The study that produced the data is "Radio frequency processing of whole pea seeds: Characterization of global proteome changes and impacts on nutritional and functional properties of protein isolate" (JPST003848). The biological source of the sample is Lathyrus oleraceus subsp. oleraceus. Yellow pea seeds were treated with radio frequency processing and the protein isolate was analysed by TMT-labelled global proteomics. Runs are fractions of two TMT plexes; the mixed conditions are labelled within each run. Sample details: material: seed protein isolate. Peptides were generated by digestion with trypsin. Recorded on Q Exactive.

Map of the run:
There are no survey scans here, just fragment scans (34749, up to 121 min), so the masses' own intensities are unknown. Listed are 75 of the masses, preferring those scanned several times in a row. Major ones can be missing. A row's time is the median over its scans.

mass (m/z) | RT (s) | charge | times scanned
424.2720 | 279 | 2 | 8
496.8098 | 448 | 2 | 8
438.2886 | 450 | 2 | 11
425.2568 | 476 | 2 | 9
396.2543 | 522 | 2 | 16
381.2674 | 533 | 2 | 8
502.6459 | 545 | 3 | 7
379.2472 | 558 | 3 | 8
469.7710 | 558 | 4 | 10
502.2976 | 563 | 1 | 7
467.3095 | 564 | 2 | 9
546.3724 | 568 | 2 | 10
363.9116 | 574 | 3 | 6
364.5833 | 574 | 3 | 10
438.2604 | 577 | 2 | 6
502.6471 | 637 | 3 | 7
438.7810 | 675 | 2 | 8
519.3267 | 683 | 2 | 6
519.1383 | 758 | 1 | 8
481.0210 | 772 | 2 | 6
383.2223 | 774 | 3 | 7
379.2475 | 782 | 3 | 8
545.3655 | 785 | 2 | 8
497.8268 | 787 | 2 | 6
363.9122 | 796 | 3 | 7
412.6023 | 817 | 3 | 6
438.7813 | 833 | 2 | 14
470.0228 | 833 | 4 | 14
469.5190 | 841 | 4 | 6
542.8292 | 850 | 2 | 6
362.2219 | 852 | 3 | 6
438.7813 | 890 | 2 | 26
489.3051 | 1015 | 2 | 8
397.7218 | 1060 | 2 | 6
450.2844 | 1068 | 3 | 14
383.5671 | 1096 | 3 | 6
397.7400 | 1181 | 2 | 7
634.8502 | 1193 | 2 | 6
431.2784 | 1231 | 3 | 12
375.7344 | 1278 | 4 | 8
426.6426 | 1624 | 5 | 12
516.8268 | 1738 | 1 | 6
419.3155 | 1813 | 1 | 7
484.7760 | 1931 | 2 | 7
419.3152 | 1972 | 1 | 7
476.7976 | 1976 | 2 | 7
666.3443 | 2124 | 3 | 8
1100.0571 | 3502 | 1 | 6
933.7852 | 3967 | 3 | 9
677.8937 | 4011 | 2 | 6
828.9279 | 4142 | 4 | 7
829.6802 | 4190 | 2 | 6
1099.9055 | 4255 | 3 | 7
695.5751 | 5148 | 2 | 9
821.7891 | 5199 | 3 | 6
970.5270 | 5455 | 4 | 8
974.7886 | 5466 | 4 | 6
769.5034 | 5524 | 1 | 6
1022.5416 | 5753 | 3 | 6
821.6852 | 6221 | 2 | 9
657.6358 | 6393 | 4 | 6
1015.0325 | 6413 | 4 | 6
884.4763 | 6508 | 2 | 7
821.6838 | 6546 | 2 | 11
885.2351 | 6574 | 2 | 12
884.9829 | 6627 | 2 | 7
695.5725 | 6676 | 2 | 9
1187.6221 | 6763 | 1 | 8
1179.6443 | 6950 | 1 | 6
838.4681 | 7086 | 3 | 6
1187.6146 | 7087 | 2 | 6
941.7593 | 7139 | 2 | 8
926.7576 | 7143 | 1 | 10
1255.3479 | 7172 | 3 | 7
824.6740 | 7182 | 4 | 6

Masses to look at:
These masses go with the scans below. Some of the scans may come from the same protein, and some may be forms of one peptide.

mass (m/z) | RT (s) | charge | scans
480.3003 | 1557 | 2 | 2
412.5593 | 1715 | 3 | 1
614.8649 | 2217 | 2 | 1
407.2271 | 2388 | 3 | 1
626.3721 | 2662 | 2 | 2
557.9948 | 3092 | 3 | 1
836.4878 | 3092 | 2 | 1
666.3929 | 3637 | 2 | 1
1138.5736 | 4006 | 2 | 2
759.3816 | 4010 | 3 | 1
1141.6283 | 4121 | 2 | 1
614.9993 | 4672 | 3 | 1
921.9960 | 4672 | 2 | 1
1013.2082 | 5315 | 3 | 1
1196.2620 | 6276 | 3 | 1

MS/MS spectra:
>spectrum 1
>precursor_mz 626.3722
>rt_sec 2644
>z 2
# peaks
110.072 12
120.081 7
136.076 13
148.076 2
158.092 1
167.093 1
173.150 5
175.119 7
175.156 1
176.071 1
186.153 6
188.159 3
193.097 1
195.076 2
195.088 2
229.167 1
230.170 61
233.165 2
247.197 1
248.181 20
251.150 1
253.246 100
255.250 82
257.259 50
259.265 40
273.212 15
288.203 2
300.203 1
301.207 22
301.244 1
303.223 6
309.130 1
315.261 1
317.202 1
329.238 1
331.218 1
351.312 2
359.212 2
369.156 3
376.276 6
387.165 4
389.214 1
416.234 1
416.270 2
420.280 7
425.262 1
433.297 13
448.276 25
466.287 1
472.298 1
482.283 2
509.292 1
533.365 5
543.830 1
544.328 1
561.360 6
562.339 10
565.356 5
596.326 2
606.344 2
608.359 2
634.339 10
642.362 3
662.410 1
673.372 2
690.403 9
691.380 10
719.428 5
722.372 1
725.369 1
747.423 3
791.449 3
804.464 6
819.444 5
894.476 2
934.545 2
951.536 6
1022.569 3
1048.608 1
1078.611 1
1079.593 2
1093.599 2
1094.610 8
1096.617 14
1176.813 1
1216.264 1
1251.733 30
Shortlist:
#1 (+229.16)-AFIEEGK(+229.16) 0.99
From: Obg-like ATPase 1 (KIW84_014590, A0A9D5BN33)
What each peak is: 120.081 [imm F] | 230.170 [tag ion] | 273.212 [a1] | 301.207 [b1] | 376.276 [y1] | 416.270 [y2-NH3] | 420.280 [a2] | 433.297 [y2] | 448.276 [b2] | 533.365 [a3] | 544.328 [y3-H2O] | 561.360 [b3] | 562.339 [y3] | 662.410 [a4] | 673.372 [y4-H2O] | 690.403 [b4] | 691.380 [y4] | 791.449 [a5] | 804.464 [y5] | 819.444 [b5] | 951.536 [y6] | 1251.733 [parent]

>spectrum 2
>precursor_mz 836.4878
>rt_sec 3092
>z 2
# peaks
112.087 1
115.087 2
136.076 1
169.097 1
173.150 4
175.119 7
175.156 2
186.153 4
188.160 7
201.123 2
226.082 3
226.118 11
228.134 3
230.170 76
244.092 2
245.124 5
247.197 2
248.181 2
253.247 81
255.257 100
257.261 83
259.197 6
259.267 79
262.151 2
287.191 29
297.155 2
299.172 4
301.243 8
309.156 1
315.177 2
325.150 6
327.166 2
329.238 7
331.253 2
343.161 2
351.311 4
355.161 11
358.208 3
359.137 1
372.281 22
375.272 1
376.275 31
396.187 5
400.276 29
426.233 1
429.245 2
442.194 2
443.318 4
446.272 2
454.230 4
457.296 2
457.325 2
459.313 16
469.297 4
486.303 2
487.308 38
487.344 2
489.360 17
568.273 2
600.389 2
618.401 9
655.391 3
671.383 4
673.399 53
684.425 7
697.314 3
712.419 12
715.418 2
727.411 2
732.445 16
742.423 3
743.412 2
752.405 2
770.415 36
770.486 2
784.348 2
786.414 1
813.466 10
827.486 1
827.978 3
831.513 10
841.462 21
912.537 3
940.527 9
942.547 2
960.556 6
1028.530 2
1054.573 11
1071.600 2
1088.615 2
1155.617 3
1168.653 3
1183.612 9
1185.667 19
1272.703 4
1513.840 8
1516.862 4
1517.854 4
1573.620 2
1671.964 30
Shortlist:
#1 (+229.16)-GLSPQEVNELK(+229.16) 0.99
From: Cupin type-1 domain-containing protein (KIW84_032049, A0A9D4XTC5)
What each peak is: 230.170 [tag ion] | 259.197 [a1] | 287.191 [b1] | 325.150 [int. EVN-H2O] | 343.161 [int. EVN] | 355.161 [int. PQE] | 372.281 [a2] | 376.275 [y1] | 400.276 [b2] | 426.233 [int. LSPQ] | 442.194 [int. SPQE] | 454.230 [int. PQEV] | 459.313 [a3] | 469.297 [b3-H2O] | 487.308 [b3] | 489.360 [y2] | 568.273 [int. PQEVN] | 600.389 [y3-H2O] | 618.401 [y3] | 684.425 [a5] | 697.314 [int. PQEVNE] | 712.419 [b5] | 715.418 [y4-NH3] | 732.445 [y4] | 813.466 [a6] | 827.486 [parent-H2O²⁺] | 827.978 [parent-NH3²⁺] | 831.513 [y5] | 841.462 [b6] | 912.537 [a7] | 940.527 [b7] | 942.547 [y6-H2O] | 960.556 [y6] | 1054.573 [b8] | 1088.615 [y7] | 1155.617 [a9] | 1183.612 [b9] | 1185.667 [y8] | 1272.703 [y9] | 1671.964 [parent]

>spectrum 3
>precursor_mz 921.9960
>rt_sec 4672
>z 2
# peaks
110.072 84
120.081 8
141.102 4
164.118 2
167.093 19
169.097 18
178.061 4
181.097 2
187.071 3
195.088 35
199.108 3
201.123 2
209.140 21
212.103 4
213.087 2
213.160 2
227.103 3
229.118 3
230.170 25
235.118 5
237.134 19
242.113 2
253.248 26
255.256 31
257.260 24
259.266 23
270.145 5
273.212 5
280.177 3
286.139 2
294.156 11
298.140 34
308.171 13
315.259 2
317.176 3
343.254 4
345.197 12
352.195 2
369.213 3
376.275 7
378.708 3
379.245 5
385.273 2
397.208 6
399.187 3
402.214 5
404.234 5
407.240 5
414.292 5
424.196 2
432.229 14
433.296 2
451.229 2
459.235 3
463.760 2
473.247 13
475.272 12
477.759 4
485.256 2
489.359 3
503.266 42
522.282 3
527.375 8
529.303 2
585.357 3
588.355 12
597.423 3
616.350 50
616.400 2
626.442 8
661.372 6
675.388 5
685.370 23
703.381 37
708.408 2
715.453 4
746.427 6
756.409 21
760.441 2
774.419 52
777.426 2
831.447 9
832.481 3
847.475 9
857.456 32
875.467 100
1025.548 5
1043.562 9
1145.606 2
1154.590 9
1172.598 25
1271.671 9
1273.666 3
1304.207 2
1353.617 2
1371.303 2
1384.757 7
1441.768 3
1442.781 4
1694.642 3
Shortlist:
#1 (+229.16)-DSAISATPAEVLGHVF 0.99
From: Cupin type-1 domain-containing protein (KIW84_032049, A0A9D4XTC5)
What each peak is: 110.072 [imm H] | 120.081 [imm F] | 141.102 [int. PA-CO] | 167.093 [int. GH-CO] | 169.097 [int. PA] | 181.097 [int. TP-H2O] | 195.088 [int. GH] | 199.108 [int. TP] | 201.123 [int. IS] | 209.140 [int. HV-CO] | 213.160 [int. VL] | 229.118 [int. EV] | 230.170 [tag ion] | 237.134 [int. HV] | 270.145 [int. ATP] | 294.156 [int. GHV] | 298.140 [int. PAE] | 308.171 [int. LGH] | 345.197 [b1] | 397.208 [int. PAEV] | 399.187 [int. TPAE] | 402.214 [y3] | 404.234 [a2] | 407.240 [int. VLGH] | 432.229 [b2] | 459.235 [y4] | 475.272 [a3] | 485.256 [b3-H2O] | 503.266 [b3] | 588.355 [a4] | 616.350 [b4] | 675.388 [a5] | 685.370 [b5-H2O] | 703.381 [b5] | 746.427 [a6] | 756.409 [b6-H2O] | 774.419 [b6] | 847.475 [a7] | 857.456 [b7-H2O] | 875.467 [b7] | 1025.548 [b9-H2O] | 1043.562 [b9] | 1154.590 [b10-H2O] | 1172.598 [b10] | 1271.671 [b11] | 1384.757 [b12] | 1441.768 [b13] | 1442.781 [b13 iso1]

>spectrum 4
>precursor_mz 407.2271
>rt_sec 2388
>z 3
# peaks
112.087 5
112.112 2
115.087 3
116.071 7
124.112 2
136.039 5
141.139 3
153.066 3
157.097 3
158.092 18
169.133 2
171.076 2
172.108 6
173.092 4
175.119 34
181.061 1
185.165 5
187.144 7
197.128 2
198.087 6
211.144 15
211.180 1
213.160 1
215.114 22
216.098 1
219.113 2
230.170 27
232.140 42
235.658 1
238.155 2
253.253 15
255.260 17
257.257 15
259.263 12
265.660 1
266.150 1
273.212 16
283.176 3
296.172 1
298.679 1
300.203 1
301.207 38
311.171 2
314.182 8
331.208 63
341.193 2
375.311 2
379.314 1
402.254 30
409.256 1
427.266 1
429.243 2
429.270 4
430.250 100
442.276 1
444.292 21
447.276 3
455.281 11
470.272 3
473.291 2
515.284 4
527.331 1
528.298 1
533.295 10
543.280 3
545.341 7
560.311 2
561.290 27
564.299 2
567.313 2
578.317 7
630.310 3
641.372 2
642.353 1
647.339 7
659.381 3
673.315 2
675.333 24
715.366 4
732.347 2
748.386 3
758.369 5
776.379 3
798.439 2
Shortlist:
#1 (+229.16)-AEMNTLVGR 0.99
From: Cupin type-1 domain-containing protein (KIW84_032049, A0A9D4XTC5)
What each peak is: 112.087 [imm R-NH3] | 157.097 [int. VG] | 158.092 [y1-NH3] | 175.119 [y1] | 185.165 [int. LV-CO] | 198.087 [int. NT-H2O] | 213.160 [int. LV] | 215.114 [y2-NH3] | 216.098 [int. NT] | 230.170 [tag ion] | 232.140 [y2] | 273.212 [a1] | 301.207 [b1] | 314.182 [y3-NH3] | 331.208 [y3] | 402.254 [a2] | 427.266 [y4-NH3] | 430.250 [b2] | 444.292 [y4] | 527.331 [y5-H2O] | 533.295 [a3] | 543.280 [b3-H2O] | 545.341 [y5] | 561.290 [b3] | 641.372 [y6-H2O] | 642.353 [y6-NH3] | 647.339 [a4] | 659.381 [y6] | 675.333 [b4] | 748.386 [a5] | 758.369 [b5-H2O] | 776.379 [b5]

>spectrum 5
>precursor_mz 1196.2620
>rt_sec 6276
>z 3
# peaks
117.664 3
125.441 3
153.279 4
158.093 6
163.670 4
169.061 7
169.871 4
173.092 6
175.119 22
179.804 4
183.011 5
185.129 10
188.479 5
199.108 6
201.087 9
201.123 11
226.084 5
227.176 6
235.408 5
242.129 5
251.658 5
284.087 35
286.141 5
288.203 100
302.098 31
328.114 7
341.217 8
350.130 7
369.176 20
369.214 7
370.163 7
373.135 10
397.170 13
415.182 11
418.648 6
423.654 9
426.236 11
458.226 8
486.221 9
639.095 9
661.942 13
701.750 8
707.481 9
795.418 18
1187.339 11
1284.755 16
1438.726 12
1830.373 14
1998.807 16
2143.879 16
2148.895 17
Shortlist: unknown

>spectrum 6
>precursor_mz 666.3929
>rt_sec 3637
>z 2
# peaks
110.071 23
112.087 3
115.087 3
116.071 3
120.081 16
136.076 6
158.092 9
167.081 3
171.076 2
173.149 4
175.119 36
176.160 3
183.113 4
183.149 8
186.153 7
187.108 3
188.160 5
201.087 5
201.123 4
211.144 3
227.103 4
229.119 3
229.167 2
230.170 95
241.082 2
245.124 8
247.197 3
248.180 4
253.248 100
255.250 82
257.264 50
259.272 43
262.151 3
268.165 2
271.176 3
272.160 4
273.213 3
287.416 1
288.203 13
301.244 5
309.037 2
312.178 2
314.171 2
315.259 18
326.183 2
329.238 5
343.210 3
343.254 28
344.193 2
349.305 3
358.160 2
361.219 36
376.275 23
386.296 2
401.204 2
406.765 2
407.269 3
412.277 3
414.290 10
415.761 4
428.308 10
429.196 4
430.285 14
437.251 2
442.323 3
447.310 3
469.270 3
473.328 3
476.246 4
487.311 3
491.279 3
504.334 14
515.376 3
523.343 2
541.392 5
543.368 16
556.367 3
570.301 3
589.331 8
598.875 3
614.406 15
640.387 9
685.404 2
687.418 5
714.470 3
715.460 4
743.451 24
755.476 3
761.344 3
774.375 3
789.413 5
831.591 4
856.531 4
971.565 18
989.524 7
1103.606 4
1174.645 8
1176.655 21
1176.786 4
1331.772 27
Shortlist:
#1 (+229.16)-LSLAELDVSR 0.99
From: Phospholipase A-2-activating protein (KIW84_074342, A0A9D4ZXX3)
What each peak is: 112.087 [imm R-NH3] | 158.092 [y1-NH3] | 175.119 [y1] | 230.170 [tag ion] | 245.124 [y2-NH3] | 262.151 [y2] | 272.160 [int. SLA] | 314.171 [int. LAE] | 315.259 [a1] | 343.210 [y3-H2O] | 343.254 [b1] | 344.193 [y3-NH3] | 358.160 [int. ELD] | 361.219 [y3] | 401.204 [int. SLAE] | 412.277 [b2-H2O] | 429.196 [int. AELD] | 430.285 [b2] | 476.246 [y4] | 515.376 [a3] | 543.368 [b3] | 589.331 [y5] | 614.406 [b4] | 743.451 [b5] | 789.413 [y7] | 856.531 [b6] | 971.565 [b7] | 989.524 [y9] | 1331.772 [parent]

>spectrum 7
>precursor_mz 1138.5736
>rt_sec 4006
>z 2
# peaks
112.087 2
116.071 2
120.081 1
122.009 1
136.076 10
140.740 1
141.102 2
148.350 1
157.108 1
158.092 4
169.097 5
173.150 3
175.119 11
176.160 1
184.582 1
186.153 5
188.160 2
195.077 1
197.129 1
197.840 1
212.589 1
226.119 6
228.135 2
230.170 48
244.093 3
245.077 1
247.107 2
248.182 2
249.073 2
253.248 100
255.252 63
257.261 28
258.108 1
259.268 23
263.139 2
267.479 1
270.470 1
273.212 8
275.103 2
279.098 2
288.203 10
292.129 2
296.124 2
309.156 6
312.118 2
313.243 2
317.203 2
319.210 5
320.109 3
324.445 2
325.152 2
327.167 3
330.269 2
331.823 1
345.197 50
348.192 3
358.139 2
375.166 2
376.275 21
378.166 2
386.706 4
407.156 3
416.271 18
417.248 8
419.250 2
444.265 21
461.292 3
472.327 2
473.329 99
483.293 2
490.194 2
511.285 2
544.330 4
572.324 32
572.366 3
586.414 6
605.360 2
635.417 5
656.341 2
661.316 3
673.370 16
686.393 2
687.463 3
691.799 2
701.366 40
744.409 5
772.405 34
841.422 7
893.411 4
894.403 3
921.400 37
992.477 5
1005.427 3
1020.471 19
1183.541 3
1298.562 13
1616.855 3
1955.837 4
Shortlist:
#1 [+229.1629]-DVQEAC[+45.9877]VYDQYTLPK[+229.1629] 0.90
From: 40S ribosomal protein S26 (KIW84_052143, A0A9D5AEU6)
What each peak is: 136.076 [imm Y] | 228.135 [int. VQ] | 230.170 [tag ion] | 244.093 [int. DQ] | 249.073 [int. C[+45.9877]V] | 258.108 [int. QE] | 263.139 [int. VY] | 279.098 [int. YD] | 292.129 [int. QY] | 317.203 [a1] | 320.109 [int. AC[+45.9877]V] | 345.197 [b1] | 376.275 [y1] | 378.166 [int. VYD] | 407.156 [int. YDQ] | 416.271 [a2] | 444.265 [b2] | 473.329 [y2] | 544.330 [a3] | 572.324 [b3] | 586.414 [y3] | 673.370 [a4] | 687.463 [y4] | 701.366 [b4] | 744.409 [a5] | 772.405 [b5] | 893.411 [a6] | 921.400 [b6] | 992.477 [a7] | 1020.471 [b7] | 1183.541 [b8] | 1298.562 [b9]

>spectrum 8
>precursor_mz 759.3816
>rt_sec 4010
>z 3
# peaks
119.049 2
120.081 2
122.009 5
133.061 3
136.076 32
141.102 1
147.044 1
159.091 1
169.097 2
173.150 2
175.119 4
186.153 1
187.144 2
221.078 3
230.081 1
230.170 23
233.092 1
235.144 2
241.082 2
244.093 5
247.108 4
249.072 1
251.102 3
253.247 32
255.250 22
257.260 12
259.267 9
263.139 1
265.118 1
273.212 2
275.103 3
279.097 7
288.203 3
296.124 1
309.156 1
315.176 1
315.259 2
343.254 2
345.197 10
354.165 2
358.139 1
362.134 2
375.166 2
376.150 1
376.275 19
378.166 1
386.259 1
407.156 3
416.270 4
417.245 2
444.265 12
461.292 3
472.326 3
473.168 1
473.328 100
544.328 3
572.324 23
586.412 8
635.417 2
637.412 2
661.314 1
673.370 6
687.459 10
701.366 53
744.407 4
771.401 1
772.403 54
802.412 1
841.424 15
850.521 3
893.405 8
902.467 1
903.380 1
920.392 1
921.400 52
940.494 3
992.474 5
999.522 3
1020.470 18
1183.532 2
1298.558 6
The same neutral mass as scan 7, at another charge and at about the same time. Shared peaks include that scan's b6, b7, b8, b9, y1, y2, y3 and y4.
Shortlist:
#1 [+229.1629]-DVQEAC[+45.9877]VYDQYTLPK[+229.1629] 0.90
From: 40S ribosomal protein S26 (KIW84_052143, A0A9D5AEU6)
What each peak is: 136.076 [imm Y] | 221.078 [int. C[+45.9877]V-CO] | 230.170 [tag ion] | 235.144 [int. VY-CO] | 244.093 [int. DQ] | 247.108 [int. YT-H2O] | 249.072 [int. C[+45.9877]V] | 251.102 [int. YD-CO] | 263.139 [int. VY] | 265.118 [int. YT] | 279.097 [int. YD] | 345.197 [b1] | 376.275 [y1] | 378.166 [int. VYD] | 407.156 [int. YDQ] | 416.270 [a2] | 444.265 [b2] | 473.328 [y2] | 544.328 [a3] | 572.324 [b3] | 586.412 [y3] | 673.370 [a4] | 687.459 [y4] | 701.366 [b4] | 744.407 [a5] | 772.403 [b5] | 850.521 [y5] | 893.405 [a6] | 921.400 [b6] | 992.474 [a7] | 1020.470 [b7] | 1183.532 [b8] | 1298.558 [b9]

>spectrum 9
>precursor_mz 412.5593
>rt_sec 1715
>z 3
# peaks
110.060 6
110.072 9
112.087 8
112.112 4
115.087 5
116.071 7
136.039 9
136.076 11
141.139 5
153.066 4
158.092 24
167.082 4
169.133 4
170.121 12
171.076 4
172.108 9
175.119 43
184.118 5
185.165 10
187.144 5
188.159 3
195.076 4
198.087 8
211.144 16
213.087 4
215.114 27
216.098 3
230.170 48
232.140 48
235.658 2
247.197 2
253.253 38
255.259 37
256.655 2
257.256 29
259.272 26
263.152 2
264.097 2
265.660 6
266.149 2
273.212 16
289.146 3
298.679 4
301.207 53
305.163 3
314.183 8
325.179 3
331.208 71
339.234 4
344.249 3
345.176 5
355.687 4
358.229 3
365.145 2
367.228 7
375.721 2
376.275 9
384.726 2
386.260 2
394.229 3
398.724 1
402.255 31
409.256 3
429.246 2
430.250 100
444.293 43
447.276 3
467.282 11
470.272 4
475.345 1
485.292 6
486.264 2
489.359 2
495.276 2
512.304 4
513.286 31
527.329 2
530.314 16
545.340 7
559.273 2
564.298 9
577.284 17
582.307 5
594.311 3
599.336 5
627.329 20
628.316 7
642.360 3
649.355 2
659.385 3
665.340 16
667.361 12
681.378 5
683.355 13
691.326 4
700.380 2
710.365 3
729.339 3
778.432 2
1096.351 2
Relative to scan 4, this peptide measures about 16.00 Da heavier. The peaks in common include that scan's b1, b2, y1, y2, y3, y4, y5 and y6. Moved by the same mass: that scan's b3 to 577.284, b4 to 691.326.
Shortlist:
#1 (+229.16)-AEM(+15.99)NTLVGR 0.99
From: Cupin type-1 domain-containing protein (KIW84_032049, A0A9D4XTC5)
What each peak is: 112.087 [imm R-NH3] | 158.092 [y1-NH3] | 175.119 [y1] | 198.087 [int. NT-H2O] | 215.114 [y2-NH3] | 216.098 [int. NT] | 230.170 [tag ion] | 232.140 [y2] | 273.212 [a1] | 301.207 [b1] | 314.183 [y3-NH3] | 331.208 [y3] | 402.255 [a2] | 430.250 [b2] | 444.293 [y4] | 513.286 [b3-CH4SO] | 527.329 [y5-H2O] | 545.340 [y5] | 559.273 [b3-H2O] | 577.284 [b3] | 627.329 [b4-CH4SO] | 642.360 [y6-NH3] | 659.385 [y6] | 691.326 [b4]

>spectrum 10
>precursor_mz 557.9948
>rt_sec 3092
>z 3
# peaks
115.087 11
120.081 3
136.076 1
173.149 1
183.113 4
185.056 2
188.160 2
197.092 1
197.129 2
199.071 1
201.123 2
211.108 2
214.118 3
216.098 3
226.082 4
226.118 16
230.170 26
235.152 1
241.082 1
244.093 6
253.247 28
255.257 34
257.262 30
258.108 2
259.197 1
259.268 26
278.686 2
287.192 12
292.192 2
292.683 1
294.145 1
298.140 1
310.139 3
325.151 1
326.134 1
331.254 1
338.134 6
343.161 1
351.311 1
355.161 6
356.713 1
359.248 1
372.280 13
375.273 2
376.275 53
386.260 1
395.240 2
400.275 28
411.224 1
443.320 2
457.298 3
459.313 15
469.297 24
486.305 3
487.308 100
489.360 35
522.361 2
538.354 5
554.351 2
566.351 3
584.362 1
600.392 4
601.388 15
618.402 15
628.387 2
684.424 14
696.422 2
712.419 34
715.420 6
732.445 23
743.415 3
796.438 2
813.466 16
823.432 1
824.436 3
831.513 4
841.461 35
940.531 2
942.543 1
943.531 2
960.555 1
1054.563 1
The same neutral mass as scan 2, at another charge and at about the same time. Shared peaks include that scan's b7, b8, y1, y2, y3, y4, y5 and y6.
Shortlist:
#1 (+229.16)-GLSPQEVNELK(+229.16) 0.99
From: Cupin type-1 domain-containing protein (KIW84_032049, A0A9D4XTC5)
What each peak is: 183.113 [int. LS-H2O] | 201.123 [int. LS] | 214.118 [int. VN] | 216.098 [int. NE-CO] | 226.082 [int. NE-H2O] | 226.118 [int. PQ] | 230.170 [tag ion] | 244.093 [int. NE] | 258.108 [int. QE] | 259.197 [a1] | 287.192 [b1] | 325.151 [int. EVN-H2O] | 343.161 [int. EVN] | 355.161 [int. PQE] | 359.248 [y1-NH3] | 372.280 [a2] | 376.275 [y1] | 400.275 [b2] | 459.313 [a3] | 469.297 [b3-H2O] | 487.308 [b3] | 489.360 [y2] | 566.351 [b4-H2O] | 584.362 [b4] | 600.392 [y3-H2O] | 618.402 [y3] | 684.424 [a5] | 712.419 [b5] | 715.420 [y4-NH3] | 732.445 [y4] | 813.466 [a6] | 824.436 [b6-NH3] | 831.513 [y5] | 841.461 [b6] | 940.531 [b7] | 942.543 [y6-H2O] | 943.531 [y6-NH3] | 960.555 [y6] | 1054.563 [b8]

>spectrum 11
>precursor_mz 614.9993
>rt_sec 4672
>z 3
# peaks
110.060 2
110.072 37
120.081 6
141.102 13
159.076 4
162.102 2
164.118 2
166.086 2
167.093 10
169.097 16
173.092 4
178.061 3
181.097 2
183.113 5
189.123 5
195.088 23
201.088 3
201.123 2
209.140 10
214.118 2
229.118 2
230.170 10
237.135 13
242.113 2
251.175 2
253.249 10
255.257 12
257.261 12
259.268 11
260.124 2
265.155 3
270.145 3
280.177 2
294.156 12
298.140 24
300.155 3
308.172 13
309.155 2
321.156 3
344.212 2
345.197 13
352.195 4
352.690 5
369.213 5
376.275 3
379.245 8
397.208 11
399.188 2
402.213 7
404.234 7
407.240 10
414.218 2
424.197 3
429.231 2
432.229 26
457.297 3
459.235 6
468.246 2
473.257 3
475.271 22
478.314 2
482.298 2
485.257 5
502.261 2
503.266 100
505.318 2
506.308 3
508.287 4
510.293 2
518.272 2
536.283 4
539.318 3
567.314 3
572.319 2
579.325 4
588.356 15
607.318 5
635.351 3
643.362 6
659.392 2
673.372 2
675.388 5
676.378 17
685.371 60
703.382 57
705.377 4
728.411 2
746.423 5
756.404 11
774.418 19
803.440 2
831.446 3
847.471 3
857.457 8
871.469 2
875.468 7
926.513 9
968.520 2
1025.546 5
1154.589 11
Same neutral mass as scan 3, at another charge and at about the same time. Recurring here: that scan's b1, b2, b3, b5, b6, b7, y3 and y4.
Shortlist:
#1 (+229.16)-DSAISATPAEVLGHVF 0.99
From: Cupin type-1 domain-containing protein (KIW84_032049, A0A9D4XTC5)
What each peak is: 110.072 [imm H] | 120.081 [imm F] | 141.102 [int. PA-CO] | 159.076 [int. SA] | 166.086 [y1] | 167.093 [int. GH-CO] | 169.097 [int. PA] | 173.092 [int. AT] | 183.113 [int. IS-H2O] | 195.088 [int. GH] | 201.088 [int. AE] | 201.123 [int. IS] | 209.140 [int. HV-CO] | 229.118 [int. EV] | 230.170 [tag ion] | 237.135 [int. HV] | 242.113 [int. SAT-H2O] | 260.124 [int. SAT] | 265.155 [y2] | 270.145 [int. ATP] | 294.156 [int. GHV] | 298.140 [int. PAE] | 300.155 [int. AEV] | 308.172 [int. LGH] | 345.197 [b1] | 397.208 [int. PAEV] | 399.188 [int. TPAE] | 402.213 [y3] | 404.234 [a2] | 407.240 [int. VLGH] | 414.218 [b2-H2O] | 432.229 [b2] | 459.235 [y4] | 475.271 [a3] | 485.257 [b3-H2O] | 503.266 [b3] | 510.293 [int. PAEVL] | 567.314 [int. PAEVLG] | 572.319 [y5] | 675.388 [a5] | 685.371 [b5-H2O] | 703.382 [b5] | 746.423 [a6] | 756.404 [b6-H2O] | 774.418 [b6] | 847.471 [a7] | 857.457 [b7-H2O] | 871.469 [y8] | 875.468 [b7] | 968.520 [y9] | 1025.546 [b9-H2O] | 1154.589 [b10-H2O]

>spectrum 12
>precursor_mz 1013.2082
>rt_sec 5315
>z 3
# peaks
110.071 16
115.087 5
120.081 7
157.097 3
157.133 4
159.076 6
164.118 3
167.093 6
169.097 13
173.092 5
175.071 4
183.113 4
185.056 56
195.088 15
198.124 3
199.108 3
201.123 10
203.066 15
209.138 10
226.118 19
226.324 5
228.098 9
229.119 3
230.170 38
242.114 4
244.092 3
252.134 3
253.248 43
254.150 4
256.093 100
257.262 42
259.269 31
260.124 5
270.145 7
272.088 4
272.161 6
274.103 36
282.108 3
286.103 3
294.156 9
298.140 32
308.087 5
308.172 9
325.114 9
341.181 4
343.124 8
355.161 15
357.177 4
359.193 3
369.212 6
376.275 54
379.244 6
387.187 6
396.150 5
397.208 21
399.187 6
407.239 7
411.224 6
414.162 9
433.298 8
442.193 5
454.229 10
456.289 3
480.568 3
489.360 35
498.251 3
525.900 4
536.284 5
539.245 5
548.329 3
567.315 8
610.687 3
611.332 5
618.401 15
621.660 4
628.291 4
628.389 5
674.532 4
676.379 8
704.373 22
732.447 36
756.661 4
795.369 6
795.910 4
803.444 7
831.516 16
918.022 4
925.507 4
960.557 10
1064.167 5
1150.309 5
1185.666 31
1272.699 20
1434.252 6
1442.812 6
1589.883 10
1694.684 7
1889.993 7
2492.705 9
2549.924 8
Relative to scan 10, the neutral mass is about 1365.64 Da heavier. Shared peaks include scan 10's y1, y2, y3, y4, y5 and y6.
Shortlist:
#1 DSAISATPAEVLGHVFGLSPQEVNELK(+229.16) 0.99
From: Cupin type-1 domain-containing protein (KIW84_032049, A0A9D4XTC5)
What each peak is: 110.071 [imm H] | 120.081 [imm F] | 159.076 [int. SA] | 167.093 [int. GH-CO] | 169.097 [int. PA] | 173.092 [int. AT] | 175.071 [a2] | 183.113 [int. IS-H2O] | 185.056 [b2-H2O] | 195.088 [int. GH] | 198.124 [int. PQ-CO] | 199.108 [int. TP] | 201.123 [int. IS] | 203.066 [b2] | 226.118 [int. PQ] | 229.119 [int. EV] | 230.170 [tag ion] | 242.114 [int. SAT-H2O] | 244.092 [int. NE] | 252.134 [int. ATP-H2O] | 254.150 [int. SAI-H2O] | 256.093 [b3-H2O] | 260.124 [int. SAT] | 270.145 [int. ATP] | 272.161 [int. SAI] | 274.103 [b3] | 294.156 [int. GHV] | 298.140 [int. PAE] | 308.172 [int. LGH] | 341.181 [int. ATPA] | 355.161 [int. PQE] | 357.177 [int. QEV] | 359.193 [a4] | 376.275 [y1] | 387.187 [b4] | 397.208 [int. PAEV] | 399.187 [int. TPAE] | 407.239 [int. VLGH] | 442.193 [int. SPQE] | 454.229 [int. PQEV] | 489.360 [y2] | 567.315 [int. PAEVLG] | 618.401 [y3] | 628.291 [b7-H2O] | 732.447 [y4] | 831.516 [y5] | 960.557 [y6] | 1185.666 [y8] | 1272.699 [y9] | 1442.812 [y11] | 1589.883 [y12]

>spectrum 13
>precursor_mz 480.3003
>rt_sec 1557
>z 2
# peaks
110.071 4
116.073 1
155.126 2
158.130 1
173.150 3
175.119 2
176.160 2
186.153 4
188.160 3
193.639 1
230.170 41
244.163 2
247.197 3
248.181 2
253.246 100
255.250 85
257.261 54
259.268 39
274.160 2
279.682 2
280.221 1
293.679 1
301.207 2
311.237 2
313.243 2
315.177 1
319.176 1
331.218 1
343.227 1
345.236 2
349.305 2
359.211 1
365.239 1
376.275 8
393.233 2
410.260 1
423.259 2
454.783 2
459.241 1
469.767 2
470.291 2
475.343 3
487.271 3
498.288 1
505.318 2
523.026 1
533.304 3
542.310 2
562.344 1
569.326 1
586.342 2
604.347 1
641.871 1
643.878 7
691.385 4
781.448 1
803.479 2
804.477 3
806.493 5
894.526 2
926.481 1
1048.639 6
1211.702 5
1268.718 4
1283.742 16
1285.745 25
Shortlist: not identified

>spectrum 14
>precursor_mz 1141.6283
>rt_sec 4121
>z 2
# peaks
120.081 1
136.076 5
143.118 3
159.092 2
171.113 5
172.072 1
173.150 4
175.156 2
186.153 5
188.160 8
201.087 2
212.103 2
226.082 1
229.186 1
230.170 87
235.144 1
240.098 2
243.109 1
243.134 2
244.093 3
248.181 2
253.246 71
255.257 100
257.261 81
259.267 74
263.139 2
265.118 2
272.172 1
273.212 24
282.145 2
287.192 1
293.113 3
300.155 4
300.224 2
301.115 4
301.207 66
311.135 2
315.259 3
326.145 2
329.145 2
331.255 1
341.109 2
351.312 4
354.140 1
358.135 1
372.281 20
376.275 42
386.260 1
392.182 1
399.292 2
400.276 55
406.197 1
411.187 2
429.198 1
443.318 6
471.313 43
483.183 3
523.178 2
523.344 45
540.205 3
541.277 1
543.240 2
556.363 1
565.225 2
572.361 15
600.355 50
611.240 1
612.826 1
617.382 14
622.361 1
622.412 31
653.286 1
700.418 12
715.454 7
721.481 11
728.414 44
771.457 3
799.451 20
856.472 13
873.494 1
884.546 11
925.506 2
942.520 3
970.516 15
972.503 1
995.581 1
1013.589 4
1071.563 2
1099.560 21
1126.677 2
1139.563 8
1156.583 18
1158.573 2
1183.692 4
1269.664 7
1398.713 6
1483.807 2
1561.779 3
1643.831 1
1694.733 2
Shortlist:
#1 (+229.16)-AVAEQAGNEGLEYVVFK(+229.16) 0.99
From: Cupin type-1 domain-containing protein (KIW84_032049, A0A9D4XTC5)
What each peak is: 120.081 [imm F] | 136.076 [imm Y] | 143.118 [int. VA-CO] | 171.113 [int. VA] | 172.072 [int. GN] | 201.087 [int. AE] | 226.082 [int. NE-H2O] | 230.170 [tag ion] | 235.144 [int. YV-CO] | 243.109 [int. AGN] | 243.134 [int. LE] | 244.093 [int. NE] | 263.139 [int. YV] | 265.118 [int. EY-CO] | 273.212 [a1] | 282.145 [int. VAE-H2O] | 293.113 [int. EY] | 300.155 [int. VAE] | 301.115 [int. GNE] | 301.207 [b1] | 311.135 [int. AEQ-H2O] | 329.145 [int. AEQ] | 358.135 [int. GNEG] | 372.281 [a2] | 376.275 [y1] | 392.182 [int. EYV] | 400.276 [b2] | 406.197 [int. LEY] | 429.198 [int. EGLE] | 443.318 [a3] | 471.313 [b3] | 523.344 [y2] | 572.361 [a4] | 600.355 [b4] | 622.412 [y3] | 700.418 [a5] | 721.481 [y4] | 728.414 [b5] | 771.457 [a6] | 799.451 [b6] | 856.472 [b7] | 884.546 [y5] | 942.520 [a8] | 970.516 [b8] | 995.581 [y6-H2O] | 1013.589 [y6] | 1071.563 [a9] | 1099.560 [b9] | 1126.677 [y7] | 1139.563 [b10-NH3] | 1156.583 [b10] | 1183.692 [y8] | 1269.664 [b11] | 1398.713 [b12] | 1483.807 [y11] | 1561.779 [b13]

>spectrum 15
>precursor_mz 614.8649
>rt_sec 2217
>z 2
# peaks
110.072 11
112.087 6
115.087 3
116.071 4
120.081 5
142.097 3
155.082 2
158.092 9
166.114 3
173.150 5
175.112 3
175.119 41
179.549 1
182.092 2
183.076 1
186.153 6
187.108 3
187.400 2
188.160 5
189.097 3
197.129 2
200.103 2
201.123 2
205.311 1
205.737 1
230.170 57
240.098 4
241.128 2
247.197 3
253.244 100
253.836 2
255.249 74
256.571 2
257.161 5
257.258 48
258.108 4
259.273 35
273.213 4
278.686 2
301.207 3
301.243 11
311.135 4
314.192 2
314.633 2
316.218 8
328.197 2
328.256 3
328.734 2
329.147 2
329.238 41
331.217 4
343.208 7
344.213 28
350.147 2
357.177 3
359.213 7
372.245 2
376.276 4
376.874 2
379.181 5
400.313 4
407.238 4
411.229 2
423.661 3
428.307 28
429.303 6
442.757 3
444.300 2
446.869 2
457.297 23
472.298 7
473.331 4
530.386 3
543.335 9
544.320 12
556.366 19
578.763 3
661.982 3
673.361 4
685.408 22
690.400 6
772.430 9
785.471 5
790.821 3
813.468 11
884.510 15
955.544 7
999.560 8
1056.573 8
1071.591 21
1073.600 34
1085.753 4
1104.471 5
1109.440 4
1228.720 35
Shortlist:
#1 (+229.16)-NIVEQAAVR 0.99
From: 40S ribosomal protein S26 (KIW84_052143, A0A9D5AEU6)
What each peak is: 112.087 [imm R-NH3] | 158.092 [y1-NH3] | 175.119 [y1] | 230.170 [tag ion] | 257.161 [y2-NH3] | 311.135 [int. EQA-H2O] | 316.218 [a1] | 328.197 [y3-NH3] | 329.147 [int. EQA] | 344.213 [b1] | 357.177 [int. VEQ] | 429.303 [a2] | 457.297 [b2] | 544.320 [y5] | 556.366 [b3] | 673.361 [y6] | 685.408 [b4] | 772.430 [y7] | 785.471 [a5] | 813.468 [b5] | 884.510 [b6] | 955.544 [b7] | 1228.720 [parent]

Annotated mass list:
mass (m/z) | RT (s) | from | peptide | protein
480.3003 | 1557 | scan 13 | no label | -
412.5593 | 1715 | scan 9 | (+229.16)-AEM(+15.99)NTLVGR | Cupin type-1 domain-containing protein (A0A9D4XTC5)
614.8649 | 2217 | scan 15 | (+229.16)-NIVEQAAVR | 40S ribosomal protein S26 (A0A9D5AEU6)
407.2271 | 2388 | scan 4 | (+229.16)-AEMNTLVGR | Cupin type-1 domain-containing protein (A0A9D4XTC5)
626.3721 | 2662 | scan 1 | (+229.16)-AFIEEGK(+229.16) | Obg-like ATPase 1 (A0A9D5BN33)
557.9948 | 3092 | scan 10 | (+229.16)-GLSPQEVNELK(+229.16) | Cupin type-1 domain-containing protein (A0A9D4XTC5)
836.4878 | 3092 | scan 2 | (+229.16)-GLSPQEVNELK(+229.16) | Cupin type-1 domain-containing protein (A0A9D4XTC5)
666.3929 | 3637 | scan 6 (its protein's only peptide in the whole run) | (+229.16)-LSLAELDVSR | Phospholipase A-2-activating protein (A0A9D4ZXX3) (rests on one peptide)
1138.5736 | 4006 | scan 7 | [+229.1629]-DVQEAC[+45.9877]VYDQYTLPK[+229.1629] | 40S ribosomal protein S26 (A0A9D5AEU6)
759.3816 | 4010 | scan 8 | [+229.1629]-DVQEAC[+45.9877]VYDQYTLPK[+229.1629] | 40S ribosomal protein S26 (A0A9D5AEU6)
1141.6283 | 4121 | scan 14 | (+229.16)-AVAEQAGNEGLEYVVFK(+229.16) | Cupin type-1 domain-containing protein (A0A9D4XTC5)
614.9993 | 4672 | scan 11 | (+229.16)-DSAISATPAEVLGHVF | Cupin type-1 domain-containing protein (A0A9D4XTC5)
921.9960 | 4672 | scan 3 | (+229.16)-DSAISATPAEVLGHVF | Cupin type-1 domain-containing protein (A0A9D4XTC5)
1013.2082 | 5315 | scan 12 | DSAISATPAEVLGHVFGLSPQEVNELK(+229.16) | Cupin type-1 domain-containing protein (A0A9D4XTC5)
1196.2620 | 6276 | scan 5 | no label | -

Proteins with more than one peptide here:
- Scans 2, 3, 4, 9, 10, 11, 12 and 14: 5 peptides of Cupin type-1 domain-containing protein (KIW84_032049, A0A9D4XTC5). These scans cover residues 487-503 and 508-543 of its 566 residues.
- Scans 7, 8 and 15: 2 peptides of 40S ribosomal protein S26 (KIW84_052143, A0A9D5AEU6). These scans cover residues 71-94 of its 158 residues.